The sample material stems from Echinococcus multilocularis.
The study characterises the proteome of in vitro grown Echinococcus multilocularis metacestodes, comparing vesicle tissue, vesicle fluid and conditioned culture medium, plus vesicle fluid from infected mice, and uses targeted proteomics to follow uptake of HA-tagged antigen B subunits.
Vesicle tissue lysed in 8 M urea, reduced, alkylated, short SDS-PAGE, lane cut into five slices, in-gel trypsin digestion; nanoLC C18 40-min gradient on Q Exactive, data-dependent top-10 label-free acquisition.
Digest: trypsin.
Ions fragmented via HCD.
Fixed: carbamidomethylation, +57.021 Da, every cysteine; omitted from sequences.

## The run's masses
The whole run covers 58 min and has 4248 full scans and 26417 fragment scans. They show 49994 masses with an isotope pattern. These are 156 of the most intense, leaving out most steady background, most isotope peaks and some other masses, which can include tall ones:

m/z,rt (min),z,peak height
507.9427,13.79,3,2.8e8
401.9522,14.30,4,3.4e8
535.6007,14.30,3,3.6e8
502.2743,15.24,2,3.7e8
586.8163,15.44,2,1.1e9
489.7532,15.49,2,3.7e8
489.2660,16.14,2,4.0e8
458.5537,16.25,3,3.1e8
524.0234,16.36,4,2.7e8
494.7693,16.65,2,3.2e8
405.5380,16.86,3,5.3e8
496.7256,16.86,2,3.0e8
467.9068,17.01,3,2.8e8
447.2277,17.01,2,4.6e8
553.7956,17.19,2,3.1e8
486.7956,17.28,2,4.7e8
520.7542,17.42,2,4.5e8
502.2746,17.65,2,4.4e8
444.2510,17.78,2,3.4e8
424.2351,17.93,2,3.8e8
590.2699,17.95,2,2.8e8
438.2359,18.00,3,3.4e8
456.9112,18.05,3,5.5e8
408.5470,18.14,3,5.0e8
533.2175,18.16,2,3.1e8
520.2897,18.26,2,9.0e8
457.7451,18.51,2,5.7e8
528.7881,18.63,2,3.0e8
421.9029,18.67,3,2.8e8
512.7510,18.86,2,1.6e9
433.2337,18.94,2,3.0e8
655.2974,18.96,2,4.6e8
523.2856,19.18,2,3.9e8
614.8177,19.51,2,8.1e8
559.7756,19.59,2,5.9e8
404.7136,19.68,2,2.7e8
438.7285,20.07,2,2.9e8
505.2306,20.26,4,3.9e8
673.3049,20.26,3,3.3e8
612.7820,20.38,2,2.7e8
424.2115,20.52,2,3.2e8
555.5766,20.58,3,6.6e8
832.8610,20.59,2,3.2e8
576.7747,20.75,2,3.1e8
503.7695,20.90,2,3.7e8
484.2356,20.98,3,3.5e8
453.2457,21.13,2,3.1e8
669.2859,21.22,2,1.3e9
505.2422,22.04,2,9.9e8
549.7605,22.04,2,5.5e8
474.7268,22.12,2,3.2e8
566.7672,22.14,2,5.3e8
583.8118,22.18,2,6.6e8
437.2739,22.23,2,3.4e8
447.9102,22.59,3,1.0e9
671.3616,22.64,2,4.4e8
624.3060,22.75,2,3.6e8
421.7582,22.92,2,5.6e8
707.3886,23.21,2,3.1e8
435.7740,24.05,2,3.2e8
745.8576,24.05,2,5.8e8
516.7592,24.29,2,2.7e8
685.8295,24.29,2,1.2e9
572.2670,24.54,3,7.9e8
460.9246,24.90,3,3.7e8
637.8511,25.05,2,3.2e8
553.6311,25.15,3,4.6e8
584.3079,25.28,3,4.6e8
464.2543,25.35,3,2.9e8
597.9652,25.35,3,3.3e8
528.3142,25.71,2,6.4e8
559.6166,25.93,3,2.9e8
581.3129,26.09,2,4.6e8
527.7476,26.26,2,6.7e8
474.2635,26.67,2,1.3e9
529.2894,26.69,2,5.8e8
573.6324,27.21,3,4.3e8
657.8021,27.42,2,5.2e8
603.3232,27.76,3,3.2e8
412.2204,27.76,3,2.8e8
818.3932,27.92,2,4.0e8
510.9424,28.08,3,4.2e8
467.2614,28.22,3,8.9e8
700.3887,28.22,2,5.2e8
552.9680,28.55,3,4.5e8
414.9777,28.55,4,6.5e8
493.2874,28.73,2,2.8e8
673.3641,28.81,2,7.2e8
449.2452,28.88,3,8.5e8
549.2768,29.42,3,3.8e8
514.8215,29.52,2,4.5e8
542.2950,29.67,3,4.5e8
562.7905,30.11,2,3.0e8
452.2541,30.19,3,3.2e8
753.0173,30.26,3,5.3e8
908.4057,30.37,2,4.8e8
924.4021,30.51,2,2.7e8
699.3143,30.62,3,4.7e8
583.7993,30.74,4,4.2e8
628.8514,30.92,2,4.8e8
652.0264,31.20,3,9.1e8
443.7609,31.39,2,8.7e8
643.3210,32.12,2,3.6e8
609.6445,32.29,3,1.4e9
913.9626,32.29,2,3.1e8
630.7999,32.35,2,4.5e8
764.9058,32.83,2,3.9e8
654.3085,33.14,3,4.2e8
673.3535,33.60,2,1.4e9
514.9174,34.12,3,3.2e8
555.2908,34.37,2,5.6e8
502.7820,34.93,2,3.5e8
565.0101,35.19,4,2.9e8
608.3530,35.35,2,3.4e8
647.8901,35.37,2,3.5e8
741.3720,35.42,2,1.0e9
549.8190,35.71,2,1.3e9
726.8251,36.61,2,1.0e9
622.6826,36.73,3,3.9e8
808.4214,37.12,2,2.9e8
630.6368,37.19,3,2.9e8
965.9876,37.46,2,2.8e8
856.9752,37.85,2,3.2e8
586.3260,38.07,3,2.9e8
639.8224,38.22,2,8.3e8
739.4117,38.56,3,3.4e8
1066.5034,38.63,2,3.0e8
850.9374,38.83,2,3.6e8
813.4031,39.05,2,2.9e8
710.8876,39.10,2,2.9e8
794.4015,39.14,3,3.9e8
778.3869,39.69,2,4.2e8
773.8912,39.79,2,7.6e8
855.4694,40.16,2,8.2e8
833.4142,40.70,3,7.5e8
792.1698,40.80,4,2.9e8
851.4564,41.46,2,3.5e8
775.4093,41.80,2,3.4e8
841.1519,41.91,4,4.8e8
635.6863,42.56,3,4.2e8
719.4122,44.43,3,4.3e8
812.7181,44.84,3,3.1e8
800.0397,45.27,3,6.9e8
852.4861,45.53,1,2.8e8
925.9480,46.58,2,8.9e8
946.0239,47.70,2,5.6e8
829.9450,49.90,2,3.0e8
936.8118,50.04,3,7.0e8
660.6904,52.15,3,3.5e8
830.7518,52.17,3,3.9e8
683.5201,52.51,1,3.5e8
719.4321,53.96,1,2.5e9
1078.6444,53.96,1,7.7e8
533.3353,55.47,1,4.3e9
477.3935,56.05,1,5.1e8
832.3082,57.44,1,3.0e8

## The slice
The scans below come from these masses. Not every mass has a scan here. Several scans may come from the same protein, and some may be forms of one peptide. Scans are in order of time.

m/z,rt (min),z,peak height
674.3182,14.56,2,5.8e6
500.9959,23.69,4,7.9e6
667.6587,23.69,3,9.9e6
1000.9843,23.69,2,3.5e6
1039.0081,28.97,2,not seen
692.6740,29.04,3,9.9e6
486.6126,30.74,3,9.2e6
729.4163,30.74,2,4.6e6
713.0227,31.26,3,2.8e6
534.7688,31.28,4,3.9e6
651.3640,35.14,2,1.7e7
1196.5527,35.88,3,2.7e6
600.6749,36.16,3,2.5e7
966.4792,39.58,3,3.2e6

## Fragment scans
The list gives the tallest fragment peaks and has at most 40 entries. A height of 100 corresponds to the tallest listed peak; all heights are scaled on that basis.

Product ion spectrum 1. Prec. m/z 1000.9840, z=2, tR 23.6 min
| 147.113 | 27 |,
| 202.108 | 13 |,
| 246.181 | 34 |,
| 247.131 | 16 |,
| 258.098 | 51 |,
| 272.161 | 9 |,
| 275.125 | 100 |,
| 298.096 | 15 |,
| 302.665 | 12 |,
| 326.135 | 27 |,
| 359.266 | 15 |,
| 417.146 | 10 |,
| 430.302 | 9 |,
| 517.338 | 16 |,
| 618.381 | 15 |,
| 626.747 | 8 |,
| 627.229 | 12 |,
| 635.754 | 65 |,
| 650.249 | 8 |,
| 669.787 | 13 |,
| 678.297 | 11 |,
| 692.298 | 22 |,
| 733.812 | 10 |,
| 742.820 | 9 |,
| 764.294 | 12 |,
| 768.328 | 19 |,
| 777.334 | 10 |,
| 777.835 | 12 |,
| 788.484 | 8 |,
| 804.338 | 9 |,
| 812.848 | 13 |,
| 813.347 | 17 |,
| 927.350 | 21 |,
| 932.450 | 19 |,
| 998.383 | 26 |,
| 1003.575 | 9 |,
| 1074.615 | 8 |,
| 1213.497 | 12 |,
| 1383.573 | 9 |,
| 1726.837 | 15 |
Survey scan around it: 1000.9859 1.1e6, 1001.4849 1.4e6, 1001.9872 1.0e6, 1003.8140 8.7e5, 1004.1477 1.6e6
Fragment ions: 147.113 is y1, 246.181 is y2, 359.266 is y3, 430.302 is y4, 517.338 is y5, 618.381 is y6, 788.484 is y8, 1003.575 is y10, 1074.615 is y11, 1726.837 is y16, 932.450 is y17(2+), 275.125 is b2, 650.249 is b5, 764.294 is b6, 927.350 is b7, 998.383 is b8, 1213.497 is b10, 635.754 is b11(2+), 1383.573 is b12, 692.298 is b12(2+), 742.820 is b13(2+), 417.146 is b3-18, 626.747 is b11-18(2+), 733.812 is b13-18(2+), 777.334 is b14-18(2+), 812.848 is b15-18(2+), 813.347 is b15-17(2+), 247.131 is a2, 272.161 is internal-GLT, 298.096 is internal-HC, 777.835 is b14-18(2+) 13C
Peptide call: HHCSQNYATNGLTSAIVK (confidence 0.99)
Protein: Aspartyl aminopeptidase (EmuJ_001083400, A0A068YIJ3)

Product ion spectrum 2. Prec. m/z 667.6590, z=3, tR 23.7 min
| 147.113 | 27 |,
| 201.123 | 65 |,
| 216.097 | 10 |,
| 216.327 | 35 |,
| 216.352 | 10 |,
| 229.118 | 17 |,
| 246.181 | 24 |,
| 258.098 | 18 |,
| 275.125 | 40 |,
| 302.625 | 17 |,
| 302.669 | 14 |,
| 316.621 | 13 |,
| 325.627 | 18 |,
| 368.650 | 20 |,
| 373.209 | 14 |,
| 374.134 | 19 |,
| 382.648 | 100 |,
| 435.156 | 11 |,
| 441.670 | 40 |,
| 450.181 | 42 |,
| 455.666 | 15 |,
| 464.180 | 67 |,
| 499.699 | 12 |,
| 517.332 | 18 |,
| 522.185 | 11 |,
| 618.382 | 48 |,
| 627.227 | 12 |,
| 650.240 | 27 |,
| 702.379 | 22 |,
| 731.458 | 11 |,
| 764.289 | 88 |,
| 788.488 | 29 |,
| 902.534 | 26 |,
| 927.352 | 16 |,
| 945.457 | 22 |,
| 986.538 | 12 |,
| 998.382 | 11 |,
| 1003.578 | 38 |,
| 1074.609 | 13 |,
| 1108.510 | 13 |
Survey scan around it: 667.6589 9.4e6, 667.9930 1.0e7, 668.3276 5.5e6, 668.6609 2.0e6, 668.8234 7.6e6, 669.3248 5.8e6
Same neutral mass as scan 1, in a different charge state and at about the same time. The peaks in common include scan 1's b8, y1, y2, y5, y6, y8, y10 and y11.
Fragment ions: 147.113 is y1, 246.181 is y2, 517.332 is y5, 618.382 is y6, 788.488 is y8, 902.534 is y9, 1003.578 is y10, 1074.609 is y11, 275.125 is b2, 435.156 is b3, 522.185 is b4, 650.240 is b5, 325.627 is b5(2+), 764.289 is b6, 382.648 is b6(2+), 927.352 is b7, 464.180 is b7(2+), 998.382 is b8, 499.699 is b8(2+), 316.621 is b5-18(2+), 374.134 is b6-17(2+), 455.666 is b7-17(2+), 216.097 is internal-SQ, 373.209 is internal-LTSA
Peptide call: HHCSQNYATNGLTSAIVK (confidence 0.99)
Protein: Aspartyl aminopeptidase (EmuJ_001083400, A0A068YIJ3)

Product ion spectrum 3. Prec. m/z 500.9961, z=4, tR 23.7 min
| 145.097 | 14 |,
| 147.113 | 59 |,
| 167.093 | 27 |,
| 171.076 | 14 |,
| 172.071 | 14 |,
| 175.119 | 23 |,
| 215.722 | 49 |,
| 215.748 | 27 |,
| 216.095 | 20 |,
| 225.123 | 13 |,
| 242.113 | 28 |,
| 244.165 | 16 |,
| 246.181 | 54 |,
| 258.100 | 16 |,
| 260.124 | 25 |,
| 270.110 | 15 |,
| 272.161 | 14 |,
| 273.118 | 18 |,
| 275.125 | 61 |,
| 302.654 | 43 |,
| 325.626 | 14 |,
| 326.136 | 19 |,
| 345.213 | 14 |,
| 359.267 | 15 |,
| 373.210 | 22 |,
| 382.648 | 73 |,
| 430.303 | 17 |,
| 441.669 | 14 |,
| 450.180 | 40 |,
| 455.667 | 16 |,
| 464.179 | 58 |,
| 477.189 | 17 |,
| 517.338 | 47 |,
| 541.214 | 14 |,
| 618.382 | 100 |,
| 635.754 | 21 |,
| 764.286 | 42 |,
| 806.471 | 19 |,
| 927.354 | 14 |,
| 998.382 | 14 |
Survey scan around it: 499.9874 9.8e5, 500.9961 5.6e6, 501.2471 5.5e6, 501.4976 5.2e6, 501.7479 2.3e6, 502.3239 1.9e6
The same neutral mass as scan 2, in a different charge state and at about the same time. Shared peaks include that scan's b6(2+), b7, b7(2+), b8, y1, y2, y5 and y6.
Fragment ions: 147.113 is y1, 246.181 is y2, 359.267 is y3, 430.303 is y4, 517.338 is y5, 618.382 is y6, 275.125 is b2, 325.626 is b5(2+), 764.286 is b6, 382.648 is b6(2+), 927.354 is b7, 464.179 is b7(2+), 998.382 is b8, 635.754 is b11(2+), 455.667 is b7-17(2+), 541.214 is b9-18(2+), 172.071 is internal-NG, 242.113 is internal-TSA-18, 260.124 is internal-TSA, 272.161 is internal-GLT, 273.118 is internal-TNG, 373.210 is internal-LTSA
Peptide call: HHCSQNYATNGLTSAIVK (confidence 0.99)
Protein: Aspartyl aminopeptidase (EmuJ_001083400, A0A068YIJ3)

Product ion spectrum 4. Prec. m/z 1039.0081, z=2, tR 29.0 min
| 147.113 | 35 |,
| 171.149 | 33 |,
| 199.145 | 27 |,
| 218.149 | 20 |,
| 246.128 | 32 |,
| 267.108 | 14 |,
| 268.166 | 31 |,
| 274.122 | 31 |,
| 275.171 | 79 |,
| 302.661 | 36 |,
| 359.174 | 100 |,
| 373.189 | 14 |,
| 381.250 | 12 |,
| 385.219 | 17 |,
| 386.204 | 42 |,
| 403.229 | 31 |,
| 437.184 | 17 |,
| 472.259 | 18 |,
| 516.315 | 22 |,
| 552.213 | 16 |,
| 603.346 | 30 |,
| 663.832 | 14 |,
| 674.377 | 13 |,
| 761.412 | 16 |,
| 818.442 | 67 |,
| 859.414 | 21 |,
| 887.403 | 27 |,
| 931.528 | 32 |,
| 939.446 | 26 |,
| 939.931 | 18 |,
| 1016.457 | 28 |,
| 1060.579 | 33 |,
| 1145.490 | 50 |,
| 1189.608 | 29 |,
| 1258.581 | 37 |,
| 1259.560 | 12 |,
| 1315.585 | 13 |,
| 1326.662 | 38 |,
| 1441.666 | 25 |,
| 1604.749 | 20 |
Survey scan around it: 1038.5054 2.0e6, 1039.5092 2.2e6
Fragment ions: 147.113 is y1, 218.149 is y2, 275.171 is y3, 403.229 is y4, 516.315 is y5, 603.346 is y6, 674.377 is y7, 761.412 is y8, 818.442 is y9, 931.528 is y10, 1060.579 is y11, 1189.608 is y12, 1326.662 is y13, 663.832 is y13(2+), 1441.666 is y14, 1604.749 is y15, 859.414 is y16(2+), 939.446 is y17(2+), 199.145 is b2, 359.174 is b3, 472.259 is b4, 887.403 is b7, 1016.457 is b8, 1145.490 is b9, 1258.581 is b10, 1315.585 is b11, 385.219 is y4-18, 386.204 is y4-17, 171.149 is a2, 246.128 is internal-CL-28, 267.108 is internal-HE, 274.122 is internal-CL, 373.189 is internal-VCL, 437.184 is internal-CLY, 552.213 is internal-CLYD
Peptide call: VVCLYDHEEIGSASLQGAK isolated at M+1 (confidence 0.99)
Protein: Aspartyl aminopeptidase (EmuJ_001083400, A0A068YIJ3)

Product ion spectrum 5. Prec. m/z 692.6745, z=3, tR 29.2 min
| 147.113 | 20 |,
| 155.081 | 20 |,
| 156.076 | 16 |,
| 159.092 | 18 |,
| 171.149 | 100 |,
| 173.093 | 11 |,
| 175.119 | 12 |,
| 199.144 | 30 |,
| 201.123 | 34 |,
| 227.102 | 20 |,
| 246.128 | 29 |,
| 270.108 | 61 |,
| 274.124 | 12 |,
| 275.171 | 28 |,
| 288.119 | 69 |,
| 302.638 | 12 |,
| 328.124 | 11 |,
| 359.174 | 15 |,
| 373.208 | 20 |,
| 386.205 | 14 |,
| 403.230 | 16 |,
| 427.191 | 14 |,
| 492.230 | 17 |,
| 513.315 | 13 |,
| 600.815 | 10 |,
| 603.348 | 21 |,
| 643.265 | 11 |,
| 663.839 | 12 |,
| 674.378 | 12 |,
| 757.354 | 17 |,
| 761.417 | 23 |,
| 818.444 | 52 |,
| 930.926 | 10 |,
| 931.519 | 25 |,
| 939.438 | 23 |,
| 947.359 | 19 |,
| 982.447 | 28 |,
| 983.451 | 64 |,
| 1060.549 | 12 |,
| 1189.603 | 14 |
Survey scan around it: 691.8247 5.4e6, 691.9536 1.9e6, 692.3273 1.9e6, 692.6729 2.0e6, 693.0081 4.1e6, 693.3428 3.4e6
Fragment ions: 147.113 is y1, 275.171 is y3, 403.230 is y4, 603.348 is y6, 674.378 is y7, 761.417 is y8, 818.444 is y9, 931.519 is y10, 1060.549 is y11, 1189.603 is y12, 663.839 is y13(2+), 939.438 is y17(2+), 199.144 is b2, 359.174 is b3, 201.123 is y2-17, 386.205 is y4-17, 930.926 is y17-17(2+), 171.149 is a2, 246.128 is internal-CL-28, 274.124 is internal-CL
Peptide call: VVCLYDHEEIGSASLQGAK (confidence 0.99)
Protein: Aspartyl aminopeptidase (EmuJ_001083400, A0A068YIJ3)

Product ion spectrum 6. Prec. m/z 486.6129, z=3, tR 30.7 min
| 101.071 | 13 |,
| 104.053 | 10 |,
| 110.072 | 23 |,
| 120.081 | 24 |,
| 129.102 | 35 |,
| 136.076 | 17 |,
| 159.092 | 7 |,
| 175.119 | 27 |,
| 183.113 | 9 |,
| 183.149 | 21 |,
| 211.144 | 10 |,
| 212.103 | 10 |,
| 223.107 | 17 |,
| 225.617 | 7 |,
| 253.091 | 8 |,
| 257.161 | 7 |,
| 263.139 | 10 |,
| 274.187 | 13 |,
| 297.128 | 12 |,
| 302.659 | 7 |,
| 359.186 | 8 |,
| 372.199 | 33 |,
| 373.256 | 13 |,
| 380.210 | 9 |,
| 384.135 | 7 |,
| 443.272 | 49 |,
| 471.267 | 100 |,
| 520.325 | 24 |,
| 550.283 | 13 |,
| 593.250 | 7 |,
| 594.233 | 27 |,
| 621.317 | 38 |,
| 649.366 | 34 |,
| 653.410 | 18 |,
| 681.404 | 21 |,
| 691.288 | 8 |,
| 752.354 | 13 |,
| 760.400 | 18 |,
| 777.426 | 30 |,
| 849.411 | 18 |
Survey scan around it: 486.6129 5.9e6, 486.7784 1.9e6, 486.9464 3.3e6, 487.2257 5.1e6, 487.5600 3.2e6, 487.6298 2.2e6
Fragment ions: 175.119 is y1, 274.187 is y2, 373.256 is y3, 520.325 is y4, 649.366 is y5, 777.426 is y6, 372.199 is b3, 471.267 is b4, 681.404 is b6, 257.161 is y2-17, 760.400 is y6-17, 380.210 is y6-18(2+), 443.272 is a4, 653.410 is a6, 183.149 is internal-PL-28, 211.144 is internal-PL, 101.071 is Q immonium, 120.081 is F immonium
Peptide call: RTNVPLQEFVVR (confidence 0.99)
Protein: Aspartyl aminopeptidase (EmuJ_001083400, A0A068YIJ3)

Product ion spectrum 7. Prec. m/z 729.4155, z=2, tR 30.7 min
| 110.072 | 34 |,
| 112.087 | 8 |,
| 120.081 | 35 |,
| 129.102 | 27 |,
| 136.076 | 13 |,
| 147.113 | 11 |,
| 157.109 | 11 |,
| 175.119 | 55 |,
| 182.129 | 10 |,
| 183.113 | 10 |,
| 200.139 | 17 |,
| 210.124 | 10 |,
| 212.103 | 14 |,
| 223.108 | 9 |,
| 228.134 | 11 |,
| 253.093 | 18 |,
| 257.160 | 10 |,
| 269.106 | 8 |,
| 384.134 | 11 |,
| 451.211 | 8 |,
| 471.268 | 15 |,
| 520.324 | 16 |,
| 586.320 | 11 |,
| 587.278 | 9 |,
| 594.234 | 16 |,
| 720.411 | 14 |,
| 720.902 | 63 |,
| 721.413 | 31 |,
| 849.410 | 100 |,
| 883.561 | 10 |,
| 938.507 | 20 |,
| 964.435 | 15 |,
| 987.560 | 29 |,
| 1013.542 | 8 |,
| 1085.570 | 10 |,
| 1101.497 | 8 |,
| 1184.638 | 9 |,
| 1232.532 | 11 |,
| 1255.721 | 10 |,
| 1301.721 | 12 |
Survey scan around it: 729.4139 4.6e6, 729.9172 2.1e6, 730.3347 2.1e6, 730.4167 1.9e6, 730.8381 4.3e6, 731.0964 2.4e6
The same neutral mass as scan 6, in a different charge state and at about the same time. Shared peaks include that scan's b4, y1 and y4.
Fragment ions: 175.119 is y1, 520.324 is y4, 987.560 is y8, 1301.721 is y11, 471.268 is b4, 938.507 is b8, 1085.570 is b9, 1184.638 is b10, 157.109 is y1-18, 257.160 is y2-17, 720.411 is prec-18(2+), 720.902 is prec-17(2+), 112.087 is R-17 immonium, 120.081 is F immonium
Peptide call: RTNVPLQEFVVR (confidence 0.99)
Protein: Aspartyl aminopeptidase (EmuJ_001083400, A0A068YIJ3)

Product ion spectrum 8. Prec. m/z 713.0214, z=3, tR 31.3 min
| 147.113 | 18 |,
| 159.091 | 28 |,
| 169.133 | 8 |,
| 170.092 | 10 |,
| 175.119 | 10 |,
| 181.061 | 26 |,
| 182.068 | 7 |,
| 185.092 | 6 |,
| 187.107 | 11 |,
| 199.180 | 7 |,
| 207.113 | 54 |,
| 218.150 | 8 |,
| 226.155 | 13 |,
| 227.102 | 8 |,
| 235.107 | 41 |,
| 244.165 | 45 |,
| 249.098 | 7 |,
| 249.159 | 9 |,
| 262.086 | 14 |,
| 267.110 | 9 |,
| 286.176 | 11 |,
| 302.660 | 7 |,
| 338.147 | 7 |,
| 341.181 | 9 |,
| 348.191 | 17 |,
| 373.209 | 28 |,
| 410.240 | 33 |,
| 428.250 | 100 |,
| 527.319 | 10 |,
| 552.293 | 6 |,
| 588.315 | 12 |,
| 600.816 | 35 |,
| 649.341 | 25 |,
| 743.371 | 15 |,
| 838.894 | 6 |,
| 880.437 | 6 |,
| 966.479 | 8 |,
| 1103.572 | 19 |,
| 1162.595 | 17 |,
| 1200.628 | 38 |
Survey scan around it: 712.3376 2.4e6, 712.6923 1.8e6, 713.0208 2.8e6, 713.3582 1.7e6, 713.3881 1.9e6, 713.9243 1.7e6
Fragment ions: 147.113 is y1, 373.209 is y3, 187.107 is y3(2+), 743.371 is y6, 880.437 is y7, 235.107 is b2, 348.191 is b3, 207.113 is a2, 159.091 is W immonium
Peptide call: SFLLSADQSHAVHPSWPEK isolated at M+1 (confidence 0.80) or another sequence or form (confidence 0.20)
Protein: Aspartyl aminopeptidase (EmuJ_001083400, A0A068YIJ3), if the peptide is right

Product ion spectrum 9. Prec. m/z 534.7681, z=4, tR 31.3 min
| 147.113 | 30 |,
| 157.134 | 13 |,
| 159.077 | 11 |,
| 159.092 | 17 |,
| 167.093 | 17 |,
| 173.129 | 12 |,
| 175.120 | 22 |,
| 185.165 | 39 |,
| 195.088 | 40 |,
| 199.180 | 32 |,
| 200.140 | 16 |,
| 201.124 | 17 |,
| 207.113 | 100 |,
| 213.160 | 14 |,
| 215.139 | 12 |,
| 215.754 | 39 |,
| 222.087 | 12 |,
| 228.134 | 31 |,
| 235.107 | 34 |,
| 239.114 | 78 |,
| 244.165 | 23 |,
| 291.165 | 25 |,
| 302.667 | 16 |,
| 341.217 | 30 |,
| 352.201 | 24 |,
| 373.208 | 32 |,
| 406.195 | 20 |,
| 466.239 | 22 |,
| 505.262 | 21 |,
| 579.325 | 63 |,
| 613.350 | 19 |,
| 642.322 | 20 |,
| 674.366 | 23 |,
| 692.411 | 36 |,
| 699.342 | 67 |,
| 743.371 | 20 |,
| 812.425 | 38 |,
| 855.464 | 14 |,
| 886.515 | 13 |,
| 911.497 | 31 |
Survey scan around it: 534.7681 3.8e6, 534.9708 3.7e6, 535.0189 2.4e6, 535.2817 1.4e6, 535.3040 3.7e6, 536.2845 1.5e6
Fragment ions: 147.113 is y1, 373.208 is y3, 743.371 is y6, 235.107 is b2, 207.113 is a2, 159.092 is W immonium
Peptide call: SFLLSADQSHAVHPSWPEK (confidence 0.45) or another sequence or form (confidence 0.55)
Protein: Aspartyl aminopeptidase (EmuJ_001083400, A0A068YIJ3), if the peptide is right
Likely interfering peptide: THINLIVIGHVDSGK, charge 3, m/z 534.97; its peaks: 239.114 is b2, 291.165 is y3, 406.195 is y4, 466.239 is b4, 505.262 is y5, 579.325 is b5, 642.322 is y6, 692.411 is b6, 699.342 is y7, 812.425 is y8, 911.497 is y9

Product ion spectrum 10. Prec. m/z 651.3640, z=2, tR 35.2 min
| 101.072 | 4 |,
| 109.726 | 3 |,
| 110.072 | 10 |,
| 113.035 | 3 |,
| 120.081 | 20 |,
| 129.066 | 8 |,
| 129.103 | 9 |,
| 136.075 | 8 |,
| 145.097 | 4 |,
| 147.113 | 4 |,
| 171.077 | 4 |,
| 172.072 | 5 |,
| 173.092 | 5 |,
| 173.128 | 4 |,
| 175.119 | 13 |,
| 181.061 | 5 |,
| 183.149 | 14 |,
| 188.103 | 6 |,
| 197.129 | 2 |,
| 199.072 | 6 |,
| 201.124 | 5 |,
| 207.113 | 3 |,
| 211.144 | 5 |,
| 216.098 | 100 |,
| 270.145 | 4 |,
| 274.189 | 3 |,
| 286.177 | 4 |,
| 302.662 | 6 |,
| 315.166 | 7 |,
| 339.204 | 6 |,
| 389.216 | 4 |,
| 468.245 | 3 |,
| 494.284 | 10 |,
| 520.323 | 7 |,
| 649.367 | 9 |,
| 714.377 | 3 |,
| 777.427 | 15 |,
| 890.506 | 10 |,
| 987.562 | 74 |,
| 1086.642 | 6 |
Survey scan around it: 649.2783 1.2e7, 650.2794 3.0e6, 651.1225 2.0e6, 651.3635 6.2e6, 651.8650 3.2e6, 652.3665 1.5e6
Compared with scan 7, this peptide measures about 156.10 Da lighter. Shared peaks include that scan's y1, y4 and y8. Moved by the same mass: scan 7's b4 to 315.166 (b3 here).
Fragment ions: 175.119 is y1, 274.189 is y2, 520.323 is y4, 649.367 is y5, 777.427 is y6, 389.216 is y6(2+), 890.506 is y7, 987.562 is y8, 494.284 is y8(2+), 216.098 is b2, 315.166 is b3, 199.072 is b2-17, 188.103 is a2, 183.149 is internal-PL-28, 197.129 is internal-VP, 211.144 is internal-PL, 339.204 is internal-PLQ, 468.245 is internal-PLQE, 714.377 is internal-PLQEFV, 101.072 is Q immonium, 120.081 is F immonium
Peptide call: TNVPLQEFVVR (confidence 0.99)
Protein: Aspartyl aminopeptidase (EmuJ_001083400, A0A068YIJ3)

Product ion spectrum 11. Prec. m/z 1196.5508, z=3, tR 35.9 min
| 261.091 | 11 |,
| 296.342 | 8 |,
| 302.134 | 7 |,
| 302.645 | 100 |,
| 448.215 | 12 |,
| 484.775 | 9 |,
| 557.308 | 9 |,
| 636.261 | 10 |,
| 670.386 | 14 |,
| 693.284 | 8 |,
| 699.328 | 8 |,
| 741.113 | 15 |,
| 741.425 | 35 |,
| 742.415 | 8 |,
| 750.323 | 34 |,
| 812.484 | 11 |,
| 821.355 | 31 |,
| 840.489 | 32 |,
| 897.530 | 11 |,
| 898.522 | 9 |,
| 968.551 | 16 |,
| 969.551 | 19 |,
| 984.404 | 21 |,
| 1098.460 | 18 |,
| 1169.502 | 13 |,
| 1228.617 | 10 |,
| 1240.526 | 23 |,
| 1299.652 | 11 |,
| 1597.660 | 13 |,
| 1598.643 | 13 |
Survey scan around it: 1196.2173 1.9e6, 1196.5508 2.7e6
Fragment ions: 448.215 is y4, 750.323 is y8, 821.355 is y9, 984.404 is y10, 1098.460 is y11, 1169.502 is y12, 1240.526 is y13, 1597.660 is y18, 557.308 is b5, 670.386 is b6, 741.425 is b7, 840.489 is b8, 897.530 is b9, 968.551 is b10, 484.775 is b10(2+), 1228.617 is b12, 1299.652 is b13, 261.091 is internal-ME, 302.134 is internal-TEA, 969.551 is b10 13C
Peptide call: RVTEALAVGAMEATESASNVGGGADAANYAGGGMGSER isolated at M+3 (confidence 0.85) or another sequence or form (confidence 0.15)
Protein: Aspartyl aminopeptidase (EmuJ_001083400, A0A068YIJ3)

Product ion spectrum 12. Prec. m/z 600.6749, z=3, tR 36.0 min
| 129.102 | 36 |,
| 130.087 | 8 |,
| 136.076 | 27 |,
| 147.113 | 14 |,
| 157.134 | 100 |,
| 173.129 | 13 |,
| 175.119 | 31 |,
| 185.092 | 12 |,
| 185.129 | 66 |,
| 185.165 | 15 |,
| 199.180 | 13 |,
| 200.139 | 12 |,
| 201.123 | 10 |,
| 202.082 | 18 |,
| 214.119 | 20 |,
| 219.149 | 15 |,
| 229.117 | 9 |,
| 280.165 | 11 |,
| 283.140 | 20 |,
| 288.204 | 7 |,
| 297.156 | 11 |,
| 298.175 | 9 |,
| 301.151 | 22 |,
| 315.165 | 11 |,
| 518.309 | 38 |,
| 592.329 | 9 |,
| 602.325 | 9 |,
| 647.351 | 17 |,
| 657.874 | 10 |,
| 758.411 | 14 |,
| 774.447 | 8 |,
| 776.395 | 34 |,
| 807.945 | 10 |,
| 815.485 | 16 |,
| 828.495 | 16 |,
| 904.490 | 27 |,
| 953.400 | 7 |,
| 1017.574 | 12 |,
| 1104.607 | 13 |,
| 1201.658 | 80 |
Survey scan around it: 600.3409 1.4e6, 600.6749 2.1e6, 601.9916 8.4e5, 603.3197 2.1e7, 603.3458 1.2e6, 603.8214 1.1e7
Fragment ions: 175.119 is y1, 518.309 is y4, 647.351 is y5, 776.395 is y6, 904.490 is y7, 1017.574 is y8, 1104.607 is y9, 1201.658 is y10, 657.874 is y11(2+), 758.411 is y13(2+), 807.945 is y14(2+), 185.129 is b2, 592.329 is y10-18(2+), 157.134 is a2, 173.129 is internal-SL-28, 185.092 is internal-PS, 201.123 is internal-SL, 202.082 is internal-NS, 214.119 is internal-VN, 280.165 is internal-SLP-18, 283.140 is internal-VNS-18, 297.156 is internal-NSL-18, 298.175 is internal-SLP, 301.151 is internal-VNS, 315.165 is internal-NSL
Peptide call: ALVNSLPSLKEEPFVR isolated at M+1 (confidence 0.99)
Protein: Aspartyl aminopeptidase (EmuJ_001083400, A0A068YIJ3)

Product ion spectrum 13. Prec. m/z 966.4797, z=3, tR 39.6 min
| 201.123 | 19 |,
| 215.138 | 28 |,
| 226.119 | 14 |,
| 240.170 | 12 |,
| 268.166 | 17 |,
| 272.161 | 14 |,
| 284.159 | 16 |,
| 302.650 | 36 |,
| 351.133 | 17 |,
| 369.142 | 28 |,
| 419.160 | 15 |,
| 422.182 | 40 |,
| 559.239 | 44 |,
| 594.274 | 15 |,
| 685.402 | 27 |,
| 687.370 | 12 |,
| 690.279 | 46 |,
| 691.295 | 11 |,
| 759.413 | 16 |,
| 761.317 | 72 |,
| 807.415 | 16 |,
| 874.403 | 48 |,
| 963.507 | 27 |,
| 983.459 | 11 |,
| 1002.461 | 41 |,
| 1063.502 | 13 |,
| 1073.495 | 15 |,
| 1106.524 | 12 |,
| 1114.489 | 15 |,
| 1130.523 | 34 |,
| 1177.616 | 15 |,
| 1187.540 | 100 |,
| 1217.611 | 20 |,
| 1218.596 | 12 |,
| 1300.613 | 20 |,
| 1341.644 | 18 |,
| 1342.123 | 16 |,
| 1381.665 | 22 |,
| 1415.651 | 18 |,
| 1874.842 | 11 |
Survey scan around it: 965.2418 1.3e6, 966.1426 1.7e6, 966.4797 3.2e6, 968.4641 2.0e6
Fragment ions: 422.182 is y3, 559.239 is y4, 690.279 is y5, 761.317 is y6, 874.403 is y7, 1002.461 is y8, 1073.495 is y9, 1130.523 is y10, 1187.540 is y11, 594.274 is y11(2+), 1300.613 is y12, 1415.651 is y13, 1106.524 is y21(2+), 215.138 is b2, 272.161 is b3, 268.166 is internal-IGP, 419.160 is internal-MTAD
Peptide call: TIGPIMASHLGVMTADIGGAQLAMHSCR isolated at M+2 (confidence 0.99)
Protein: Aspartyl aminopeptidase (EmuJ_001083400, A0A068YIJ3)

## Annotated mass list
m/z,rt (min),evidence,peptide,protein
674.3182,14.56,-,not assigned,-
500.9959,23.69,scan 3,HHCSQNYATNGLTSAIVK,Aspartyl aminopeptidase (A0A068YIJ3)
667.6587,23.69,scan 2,HHCSQNYATNGLTSAIVK,Aspartyl aminopeptidase (A0A068YIJ3)
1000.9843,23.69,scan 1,HHCSQNYATNGLTSAIVK,Aspartyl aminopeptidase (A0A068YIJ3)
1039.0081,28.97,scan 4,VVCLYDHEEIGSASLQGAK isolated at M+1,Aspartyl aminopeptidase (A0A068YIJ3)
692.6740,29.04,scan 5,VVCLYDHEEIGSASLQGAK,Aspartyl aminopeptidase (A0A068YIJ3)
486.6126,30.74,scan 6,RTNVPLQEFVVR,Aspartyl aminopeptidase (A0A068YIJ3)
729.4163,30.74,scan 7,RTNVPLQEFVVR,Aspartyl aminopeptidase (A0A068YIJ3)
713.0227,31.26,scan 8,SFLLSADQSHAVHPSWPEK isolated at M+1 (uncertain),"Aspartyl aminopeptidase (A0A068YIJ3), if the peptide is right"
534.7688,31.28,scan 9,SFLLSADQSHAVHPSWPEK (only a guess),"Aspartyl aminopeptidase (A0A068YIJ3), if the peptide is right"
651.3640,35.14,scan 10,TNVPLQEFVVR,Aspartyl aminopeptidase (A0A068YIJ3)
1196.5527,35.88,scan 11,RVTEALAVGAMEATESASNVGGGADAANYAGGGMGSER isolated at M+3,Aspartyl aminopeptidase (A0A068YIJ3)
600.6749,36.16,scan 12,ALVNSLPSLKEEPFVR isolated at M+1,Aspartyl aminopeptidase (A0A068YIJ3)
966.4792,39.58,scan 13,TIGPIMASHLGVMTADIGGAQLAMHSCR isolated at M+2,Aspartyl aminopeptidase (A0A068YIJ3)

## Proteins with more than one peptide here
- Scans 1, 2, 3, 4, 5, 6, 7, 10, 11, 12 and 13: 7 peptides of Aspartyl aminopeptidase (EmuJ_001083400, A0A068YIJ3). These scans cover residues 896-930, 940-977, 1022-1039, 1044-1055 and 1063-1090 of its 1161 residues. Scans 8 and 9 may belong here too.